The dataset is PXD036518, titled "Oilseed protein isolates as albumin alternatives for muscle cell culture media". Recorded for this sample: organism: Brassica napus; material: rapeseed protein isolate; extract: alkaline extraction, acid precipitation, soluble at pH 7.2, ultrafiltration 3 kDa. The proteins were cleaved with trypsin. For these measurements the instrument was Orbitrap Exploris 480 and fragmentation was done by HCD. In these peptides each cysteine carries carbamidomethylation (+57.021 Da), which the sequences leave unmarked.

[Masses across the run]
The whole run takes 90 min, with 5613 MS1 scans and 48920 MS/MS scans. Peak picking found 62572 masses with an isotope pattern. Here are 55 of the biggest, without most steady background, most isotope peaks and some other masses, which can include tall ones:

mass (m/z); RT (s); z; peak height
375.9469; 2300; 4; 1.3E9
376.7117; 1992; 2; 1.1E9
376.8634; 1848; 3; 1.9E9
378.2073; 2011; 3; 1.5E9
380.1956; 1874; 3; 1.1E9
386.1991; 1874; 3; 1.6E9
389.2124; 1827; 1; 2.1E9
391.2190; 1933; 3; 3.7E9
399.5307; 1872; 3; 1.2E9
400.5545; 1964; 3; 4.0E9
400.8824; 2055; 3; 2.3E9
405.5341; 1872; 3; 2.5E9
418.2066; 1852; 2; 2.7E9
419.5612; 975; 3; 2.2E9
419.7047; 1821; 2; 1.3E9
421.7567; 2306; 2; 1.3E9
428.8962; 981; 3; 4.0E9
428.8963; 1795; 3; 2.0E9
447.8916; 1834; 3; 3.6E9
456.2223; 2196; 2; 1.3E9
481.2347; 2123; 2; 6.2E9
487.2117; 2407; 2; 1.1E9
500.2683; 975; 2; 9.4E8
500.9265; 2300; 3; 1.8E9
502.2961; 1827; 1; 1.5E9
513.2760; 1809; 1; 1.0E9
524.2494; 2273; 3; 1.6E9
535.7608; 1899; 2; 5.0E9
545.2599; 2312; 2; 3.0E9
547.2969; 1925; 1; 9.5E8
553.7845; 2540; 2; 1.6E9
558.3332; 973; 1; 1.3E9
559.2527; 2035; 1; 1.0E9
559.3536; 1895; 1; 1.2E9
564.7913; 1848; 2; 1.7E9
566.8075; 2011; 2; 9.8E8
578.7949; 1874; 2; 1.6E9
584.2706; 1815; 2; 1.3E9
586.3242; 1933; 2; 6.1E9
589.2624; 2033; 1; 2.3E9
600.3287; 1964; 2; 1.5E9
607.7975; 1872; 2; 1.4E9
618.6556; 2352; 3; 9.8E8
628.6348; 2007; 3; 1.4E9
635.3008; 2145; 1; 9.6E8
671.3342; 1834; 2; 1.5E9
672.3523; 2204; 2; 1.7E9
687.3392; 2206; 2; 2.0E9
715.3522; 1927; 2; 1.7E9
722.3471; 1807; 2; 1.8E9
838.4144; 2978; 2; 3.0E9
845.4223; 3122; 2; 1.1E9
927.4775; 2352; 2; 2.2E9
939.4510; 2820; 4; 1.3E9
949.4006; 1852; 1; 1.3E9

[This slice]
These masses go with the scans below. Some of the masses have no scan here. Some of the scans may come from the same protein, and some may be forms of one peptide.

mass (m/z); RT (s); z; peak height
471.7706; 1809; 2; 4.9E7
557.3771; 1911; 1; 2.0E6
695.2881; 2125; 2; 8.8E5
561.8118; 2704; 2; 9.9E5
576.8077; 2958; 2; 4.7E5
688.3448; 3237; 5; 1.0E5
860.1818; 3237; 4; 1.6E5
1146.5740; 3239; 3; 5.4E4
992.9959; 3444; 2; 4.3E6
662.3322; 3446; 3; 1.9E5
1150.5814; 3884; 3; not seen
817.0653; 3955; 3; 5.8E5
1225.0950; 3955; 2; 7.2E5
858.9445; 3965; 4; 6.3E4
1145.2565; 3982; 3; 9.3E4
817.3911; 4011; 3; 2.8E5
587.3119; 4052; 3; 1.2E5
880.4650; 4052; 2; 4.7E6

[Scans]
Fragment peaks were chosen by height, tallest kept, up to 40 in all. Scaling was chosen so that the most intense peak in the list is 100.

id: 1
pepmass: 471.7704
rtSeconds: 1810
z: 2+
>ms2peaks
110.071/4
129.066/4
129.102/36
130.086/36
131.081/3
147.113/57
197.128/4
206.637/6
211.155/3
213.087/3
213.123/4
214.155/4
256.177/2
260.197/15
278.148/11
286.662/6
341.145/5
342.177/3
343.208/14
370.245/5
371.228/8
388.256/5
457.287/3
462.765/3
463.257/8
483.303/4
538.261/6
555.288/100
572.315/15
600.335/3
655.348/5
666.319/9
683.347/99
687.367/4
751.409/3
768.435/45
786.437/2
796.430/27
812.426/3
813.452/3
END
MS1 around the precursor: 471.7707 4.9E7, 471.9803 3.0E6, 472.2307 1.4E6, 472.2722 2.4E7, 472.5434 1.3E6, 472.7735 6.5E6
Sequences that fit: {"RVSPDQIK": "almost certain, 99%"}
Fragment annotation: y1 at 147.11 | y2 at 260.20 | y3 at 388.26 | y5 at 600.34 | y6 at 687.37 | y7 at 786.44 | b2 at 256.18 | b3 at 343.21 | b5 at 555.29 | b5^2 at 278.15 | b6 at 683.35 | b6^2 at 342.18 | b7 at 796.43 | y1-H2O at 129.10 | y1-NH3 at 130.09 | y3-H2O at 370.25 | y3-NH3 at 371.23 | b5-NH3 at 538.26 | b6-NH3 at 666.32 | a6 at 655.35 | a7 at 768.44 | precursor-H2O^2 at 462.77 | precursor-NH3^2 at 463.26 | internal PD at 213.09 | internal PDQ at 341.15

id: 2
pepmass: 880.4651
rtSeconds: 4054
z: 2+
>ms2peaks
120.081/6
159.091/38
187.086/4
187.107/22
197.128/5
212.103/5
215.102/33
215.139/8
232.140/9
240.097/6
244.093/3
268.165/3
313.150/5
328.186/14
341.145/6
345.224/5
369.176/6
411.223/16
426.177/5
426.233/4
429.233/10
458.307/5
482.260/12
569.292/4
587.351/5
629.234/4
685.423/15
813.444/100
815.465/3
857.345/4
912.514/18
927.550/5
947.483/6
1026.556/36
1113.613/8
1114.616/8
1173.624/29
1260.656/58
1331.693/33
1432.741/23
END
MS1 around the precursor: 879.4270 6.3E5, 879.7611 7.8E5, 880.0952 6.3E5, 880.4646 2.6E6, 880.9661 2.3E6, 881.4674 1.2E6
Sequences that fit: {"DVLTASFNVPEELLGR": "almost certain, 99%"}
Fragment annotation: y2 at 232.14 | y3 at 345.22 | y4 at 458.31 | y5 at 587.35 | y7 at 813.44 | y8 at 912.51 | y9 at 1026.56 | y10 at 1173.62 | y11 at 1260.66 | y12 at 1331.69 | y13 at 1432.74 | b2 at 215.10 | b3 at 328.19 | b4 at 429.23 | b9 at 947.48 | b4-H2O at 411.22 | b5-H2O at 482.26 | b6-H2O at 569.29 | a2 at 187.11 | internal VP at 197.13 | internal LT at 215.14 | immonium F at 120.08

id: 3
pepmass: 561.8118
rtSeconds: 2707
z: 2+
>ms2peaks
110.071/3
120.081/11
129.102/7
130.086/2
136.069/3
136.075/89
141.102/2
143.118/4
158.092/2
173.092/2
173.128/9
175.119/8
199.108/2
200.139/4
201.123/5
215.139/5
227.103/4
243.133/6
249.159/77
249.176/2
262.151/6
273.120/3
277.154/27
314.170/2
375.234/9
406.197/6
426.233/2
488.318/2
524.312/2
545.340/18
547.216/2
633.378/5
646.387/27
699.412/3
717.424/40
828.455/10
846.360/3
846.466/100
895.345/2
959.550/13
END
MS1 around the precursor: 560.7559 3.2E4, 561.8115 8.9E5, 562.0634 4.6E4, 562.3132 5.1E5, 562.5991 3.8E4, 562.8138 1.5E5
Sequences that fit: {"YLEATGIISR": "almost certain, 99%"}
Fragment annotation: y1 at 175.12 | y2 at 262.15 | y3 at 375.23 | y4 at 488.32 | y5 at 545.34 | y6 at 646.39 | y7 at 717.42 | y8 at 846.47 | y9 at 959.55 | b2 at 277.15 | b3 at 406.20 | y1-NH3 at 158.09 | y7-H2O at 699.41 | y8-H2O at 828.46 | a2 at 249.16 | internal AT at 173.09 | internal IS-CO at 173.13 | internal IS at 201.12 | internal LE-CO at 215.14 | internal LE at 243.13 | internal LEA at 314.17 | immonium Y at 136.08

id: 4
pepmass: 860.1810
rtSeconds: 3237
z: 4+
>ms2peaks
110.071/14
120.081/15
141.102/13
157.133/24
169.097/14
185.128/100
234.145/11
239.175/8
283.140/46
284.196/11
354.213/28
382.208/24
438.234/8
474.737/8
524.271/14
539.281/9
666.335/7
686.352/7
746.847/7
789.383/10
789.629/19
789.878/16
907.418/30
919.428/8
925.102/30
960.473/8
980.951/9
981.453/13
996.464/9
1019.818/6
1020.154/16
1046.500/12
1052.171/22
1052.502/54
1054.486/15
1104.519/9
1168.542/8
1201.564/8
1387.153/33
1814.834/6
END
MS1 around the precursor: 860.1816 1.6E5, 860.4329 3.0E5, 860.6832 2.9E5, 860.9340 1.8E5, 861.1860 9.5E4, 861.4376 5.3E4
Sequences that fit: {"IAVPANVPGHFQVFFPSHSGFHQSYFTGFSK": "highly likely, 90%"}
Fragment annotation: y2 at 234.15 | y4 at 438.23 | y5 at 539.28 | y6 at 686.35 | y10 at 1201.56 | y13^2 at 746.85 | y16^2 at 907.42 | y17^2 at 980.95 | y18^2 at 1054.49 | y24^2 at 1387.15 | y24^3 at 925.10 | y28^3 at 1052.17 | y28^4 at 789.38 | b2 at 185.13 | b3 at 284.20 | y8-NH3 at 919.43 | y9-H2O at 1046.50 | a2 at 157.13 | internal PA-CO at 141.10 | internal PA at 169.10 | internal PAN at 283.14 | internal VPAN at 382.21 | internal PGHFQV at 666.34 | immonium H at 110.07 | immonium F at 120.08 | y28^4 isotope at 789.63 | y28^4 2nd isotope at 789.88 | y17^2 isotope at 981.45 | y28^3 isotope at 1052.50

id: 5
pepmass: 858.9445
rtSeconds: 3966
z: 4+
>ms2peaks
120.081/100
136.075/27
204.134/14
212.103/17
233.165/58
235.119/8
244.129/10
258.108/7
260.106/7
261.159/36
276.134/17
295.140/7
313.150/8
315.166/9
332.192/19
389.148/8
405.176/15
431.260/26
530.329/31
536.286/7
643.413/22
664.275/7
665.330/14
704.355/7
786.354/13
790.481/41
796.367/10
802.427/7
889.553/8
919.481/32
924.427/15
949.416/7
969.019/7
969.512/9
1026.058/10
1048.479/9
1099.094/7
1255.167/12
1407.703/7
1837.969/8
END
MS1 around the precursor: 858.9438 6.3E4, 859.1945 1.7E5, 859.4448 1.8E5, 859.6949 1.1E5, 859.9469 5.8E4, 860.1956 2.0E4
Sequences that fit: {"FLFQEMQPNTFLVPHHLDADYVFLVVQGK": "almost certain, 99%"}
Fragment annotation: y2 at 204.13 | y3 at 332.19 | y4 at 431.26 | y5 at 530.33 | y6 at 643.41 | y7 at 790.48 | y8 at 889.55 | y14^2 at 802.43 | y16 at 1837.97 | y16^2 at 919.48 | y17^2 at 969.02 | y19^2 at 1099.09 | y22^2 at 1255.17 | b2 at 261.16 | b4 at 536.29 | b5 at 665.33 | b6 at 796.37 | b7 at 924.43 | y3-NH3 at 315.17 | a2 at 233.17 | internal PN at 212.10 | internal PH at 235.12 | internal QE at 258.11 | internal MQ at 260.11 | internal FQ at 276.13 | internal PNT-H2O at 295.14 | internal PNT at 313.15 | internal QEM at 389.15 | internal FQE at 405.18 | immonium F at 120.08 | immonium Y at 136.08

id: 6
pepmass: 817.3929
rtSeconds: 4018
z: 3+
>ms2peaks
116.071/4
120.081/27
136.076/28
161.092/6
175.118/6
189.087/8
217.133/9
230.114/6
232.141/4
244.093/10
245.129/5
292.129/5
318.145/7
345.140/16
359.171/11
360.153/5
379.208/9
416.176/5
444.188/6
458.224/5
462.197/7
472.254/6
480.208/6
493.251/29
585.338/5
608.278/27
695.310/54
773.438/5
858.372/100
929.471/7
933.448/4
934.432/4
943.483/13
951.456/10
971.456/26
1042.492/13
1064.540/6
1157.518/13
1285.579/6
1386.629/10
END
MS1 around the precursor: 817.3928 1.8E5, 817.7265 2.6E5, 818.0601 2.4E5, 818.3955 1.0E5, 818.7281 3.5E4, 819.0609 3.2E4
Sequences that fit: {"STFGSPFNLLTQDAIYSNDFGR": "almost certain, 98%"}
Fragment annotation: y1 at 175.12 | y2 at 232.14 | y3 at 379.21 | y5 at 608.28 | y6 at 695.31 | y7 at 858.37 | y8 at 971.46 | y9 at 1042.49 | y10 at 1157.52 | y11 at 1285.58 | y12 at 1386.63 | b2 at 189.09 | b5 at 480.21 | b9 at 951.46 | b10 at 1064.54 | b3-H2O at 318.15 | b5-H2O at 462.20 | b9-H2O at 933.45 | b9-NH3 at 934.43 | a2 at 161.09 | internal PF-CO at 217.13 | internal TQ at 230.11 | internal QD at 244.09 | internal PF at 245.13 | internal FGS at 292.13 | internal TQD at 345.14 | internal PFN at 359.17 | internal TQDA at 416.18 | internal LTQD at 458.22 | internal PFNL at 472.25 | internal PFNLL at 585.34 | immonium F at 120.08 | immonium Y at 136.08

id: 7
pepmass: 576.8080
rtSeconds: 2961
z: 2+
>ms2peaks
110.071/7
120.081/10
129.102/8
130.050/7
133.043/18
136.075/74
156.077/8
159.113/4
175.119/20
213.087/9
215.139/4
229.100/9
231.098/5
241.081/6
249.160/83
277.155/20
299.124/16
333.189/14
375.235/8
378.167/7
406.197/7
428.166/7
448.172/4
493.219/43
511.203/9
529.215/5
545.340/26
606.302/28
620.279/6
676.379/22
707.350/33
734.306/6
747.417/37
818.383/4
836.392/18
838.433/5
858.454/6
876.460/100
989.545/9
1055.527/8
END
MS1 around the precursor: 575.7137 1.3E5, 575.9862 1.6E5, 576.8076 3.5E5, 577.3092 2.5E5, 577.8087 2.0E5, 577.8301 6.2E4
Sequences that fit: {"YIEAMGIISR": "almost certain, 99%"}
Fragment annotation: y1 at 175.12 | y3 at 375.24 | y5 at 545.34 | y6 at 676.38 | y7 at 747.42 | y8 at 876.46 | y9 at 989.55 | b2 at 277.16 | b3 at 406.20 | y8-H2O at 858.45 | a2 at 249.16 | immonium Y at 136.08

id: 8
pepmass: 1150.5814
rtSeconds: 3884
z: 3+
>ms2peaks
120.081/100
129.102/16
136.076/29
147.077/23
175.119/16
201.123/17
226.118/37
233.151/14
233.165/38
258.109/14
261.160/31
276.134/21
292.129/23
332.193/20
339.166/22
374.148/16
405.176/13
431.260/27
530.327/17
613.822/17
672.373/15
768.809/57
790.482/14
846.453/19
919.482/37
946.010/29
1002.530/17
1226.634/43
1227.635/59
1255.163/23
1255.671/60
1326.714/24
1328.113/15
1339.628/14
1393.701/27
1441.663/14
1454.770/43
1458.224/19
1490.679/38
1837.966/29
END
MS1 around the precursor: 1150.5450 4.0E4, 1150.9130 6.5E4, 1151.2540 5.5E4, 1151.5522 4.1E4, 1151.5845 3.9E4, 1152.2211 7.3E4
Sequences that fit: {"FLFQEM(+15.99)EPNTFLVPHHLDADYVFLVVQGK": "more likely than not, 80%"}
Fragment annotation: y3 at 332.19 | y4 at 431.26 | y5 at 530.33 | y7 at 790.48 | y16 at 1837.97 | y16^2 at 919.48 | y22^2 at 1255.16 | b2 at 261.16 | y1-H2O at 129.10 | a2 at 233.17 | internal FQE at 405.18 | internal PNTFLV at 672.37 | immonium F at 120.08 | immonium Y at 136.08 | y22^2 isotope at 1255.67

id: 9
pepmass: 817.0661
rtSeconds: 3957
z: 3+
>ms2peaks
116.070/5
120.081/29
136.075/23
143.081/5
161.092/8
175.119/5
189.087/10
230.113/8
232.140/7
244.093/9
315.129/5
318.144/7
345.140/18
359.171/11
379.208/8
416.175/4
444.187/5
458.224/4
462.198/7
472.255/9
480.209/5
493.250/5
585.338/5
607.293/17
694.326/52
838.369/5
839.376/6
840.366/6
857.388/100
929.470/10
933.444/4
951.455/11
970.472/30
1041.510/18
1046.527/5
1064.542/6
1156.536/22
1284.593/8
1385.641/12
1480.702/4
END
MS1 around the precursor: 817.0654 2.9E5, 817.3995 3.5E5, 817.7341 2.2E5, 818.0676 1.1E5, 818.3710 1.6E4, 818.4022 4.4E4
Sequences that fit: {"STFGSPFNLLTQDAIYSNNFGR": "almost certain, 99%"}
Fragment annotation: y1 at 175.12 | y2 at 232.14 | y3 at 379.21 | y4 at 493.25 | y5 at 607.29 | y6 at 694.33 | y7 at 857.39 | y8 at 970.47 | y9 at 1041.51 | y10 at 1156.54 | y11 at 1284.59 | y12 at 1385.64 | b2 at 189.09 | b5 at 480.21 | b8 at 838.37 | b9 at 951.46 | b10 at 1064.54 | y7-H2O at 839.38 | y7-NH3 at 840.37 | y13-H2O at 1480.70 | b3-H2O at 318.14 | b5-H2O at 462.20 | b9-H2O at 933.44 | b10-H2O at 1046.53 | a2 at 161.09 | internal TQ at 230.11 | internal QD at 244.09 | internal QDA at 315.13 | internal TQD at 345.14 | internal PFN at 359.17 | internal TQDA at 416.18 | internal LTQD at 458.22 | internal PFNL at 472.26 | internal PFNLL at 585.34 | immonium F at 120.08 | immonium Y at 136.08

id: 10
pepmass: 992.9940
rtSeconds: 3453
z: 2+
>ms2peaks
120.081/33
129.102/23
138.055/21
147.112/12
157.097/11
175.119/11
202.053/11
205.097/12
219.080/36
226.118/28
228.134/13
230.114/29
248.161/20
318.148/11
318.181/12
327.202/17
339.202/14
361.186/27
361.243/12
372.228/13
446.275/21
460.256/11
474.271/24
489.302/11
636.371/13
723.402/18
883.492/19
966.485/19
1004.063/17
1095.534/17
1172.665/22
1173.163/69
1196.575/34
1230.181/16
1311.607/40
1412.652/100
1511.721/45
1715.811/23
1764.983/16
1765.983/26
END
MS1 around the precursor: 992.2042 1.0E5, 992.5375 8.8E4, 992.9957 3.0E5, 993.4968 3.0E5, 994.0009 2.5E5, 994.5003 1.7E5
Sequences that fit: {"GVIGFVTDTENESFQITK": "almost certain, 99%"}
Fragment annotation: y1 at 147.11 | y2 at 248.16 | y3 at 361.24 | y4 at 489.30 | y5 at 636.37 | y6 at 723.40 | y8 at 966.49 | y9 at 1095.53 | y10 at 1196.58 | y11 at 1311.61 | y12 at 1412.65 | y13 at 1511.72 | y15 at 1715.81 | b2 at 157.10 | b4 at 327.20 | b5 at 474.27 | a2 at 129.10 | a5 at 446.28 | internal GF at 205.10 | internal IGF at 318.18 | immonium F at 120.08

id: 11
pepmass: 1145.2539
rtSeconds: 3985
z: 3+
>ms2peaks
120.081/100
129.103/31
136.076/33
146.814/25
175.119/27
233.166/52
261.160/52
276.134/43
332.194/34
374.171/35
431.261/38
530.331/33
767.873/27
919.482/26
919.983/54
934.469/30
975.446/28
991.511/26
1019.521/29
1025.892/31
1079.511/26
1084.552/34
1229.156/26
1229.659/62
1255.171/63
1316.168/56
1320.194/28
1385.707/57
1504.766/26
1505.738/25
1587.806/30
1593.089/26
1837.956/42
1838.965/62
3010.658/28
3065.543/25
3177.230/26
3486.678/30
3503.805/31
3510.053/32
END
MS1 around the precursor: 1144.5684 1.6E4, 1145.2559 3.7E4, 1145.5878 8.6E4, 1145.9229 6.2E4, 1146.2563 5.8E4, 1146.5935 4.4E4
Sequences that fit: {"FLFQEMEPNTFLVPHHLDADYVFLVVQGK": "about even, 45%", "FLFQEMQPNTFLVPHHLDADYVFLVVQGK with an M+1 precursor": "less likely, 15%"}
The fragments do not clearly separate these candidates.
Fragment annotation, assuming the first: y3 at 332.19 | y4 at 431.26 | y5 at 530.33 | y16 at 1837.96 | y16^2 at 919.48 | y22^2 at 1255.17 | b2 at 261.16 | y1-H2O at 129.10 | y26-H2O^2 at 1504.77 | a2 at 233.17 | immonium F at 120.08 | immonium Y at 136.08 | y16^2 isotope at 919.98 | y16 isotope at 1838.97

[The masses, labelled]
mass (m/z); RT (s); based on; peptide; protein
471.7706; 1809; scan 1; RVSPDQIK; a variant or close relative of hypothetical protein (A0A078H9R3)
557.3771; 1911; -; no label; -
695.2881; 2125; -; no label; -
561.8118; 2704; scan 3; YLEATGIISR; Mitochondrial import inner membrane translocase subunit (A0A816Z6W1)
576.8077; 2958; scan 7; YIEAMGIISR; a variant or close relative of Mitochondrial import inner membrane translocase subunit (A0A816Z6W1)
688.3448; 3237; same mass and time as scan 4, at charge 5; IAVPANVPGHFQVFFPSHSGFHQSYFTGFSK; a variant or close relative of hypothetical protein (A0A078H9R3)
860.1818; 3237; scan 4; IAVPANVPGHFQVFFPSHSGFHQSYFTGFSK; a variant or close relative of hypothetical protein (A0A078H9R3)
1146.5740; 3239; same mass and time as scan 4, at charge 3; IAVPANVPGHFQVFFPSHSGFHQSYFTGFSK; a variant or close relative of hypothetical protein (A0A078H9R3)
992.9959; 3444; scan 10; GVIGFVTDTENESFQITK; a variant or close relative of hypothetical protein (A0A078H9R3)
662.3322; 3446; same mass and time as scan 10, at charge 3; GVIGFVTDTENESFQITK; a variant or close relative of hypothetical protein (A0A078H9R3)
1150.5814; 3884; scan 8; FLFQEM(+15.99)EPNTFLVPHHLDADYVFLVVQGK (uncertain); hypothetical protein (A0A078H9R3), if the peptide is right
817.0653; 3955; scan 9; STFGSPFNLLTQDAIYSNNFGR; a variant or close relative of hypothetical protein (A0A078H9R3)
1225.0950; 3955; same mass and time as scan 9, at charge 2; STFGSPFNLLTQDAIYSNNFGR; a variant or close relative of hypothetical protein (A0A078H9R3)
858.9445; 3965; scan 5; FLFQEMQPNTFLVPHHLDADYVFLVVQGK; a variant or close relative of hypothetical protein (A0A078H9R3)
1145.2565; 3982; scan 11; FLFQEMEPNTFLVPHHLDADYVFLVVQGK (only a guess); hypothetical protein (A0A078H9R3), if the peptide is right
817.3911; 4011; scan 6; STFGSPFNLLTQDAIYSNDFGR; a variant or close relative of hypothetical protein (A0A078H9R3)
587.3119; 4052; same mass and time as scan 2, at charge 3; DVLTASFNVPEELLGR; a variant or close relative of hypothetical protein (A0A078H9R3)
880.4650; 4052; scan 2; DVLTASFNVPEELLGR; a variant or close relative of hypothetical protein (A0A078H9R3)

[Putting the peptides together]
- Scans 1, 2, 4, 5, 6, 9 and 10: 7 peptides of hypothetical protein (BnaA01g24560D, A0A078H9R3) or of its close relatives. Scans 8 and 11 may belong here too.
- Scans 3 and 7: 2 peptides of Mitochondrial import inner membrane translocase subunit (DARMORV10_A07P29010.1, A0A816Z6W1) or of its close relatives.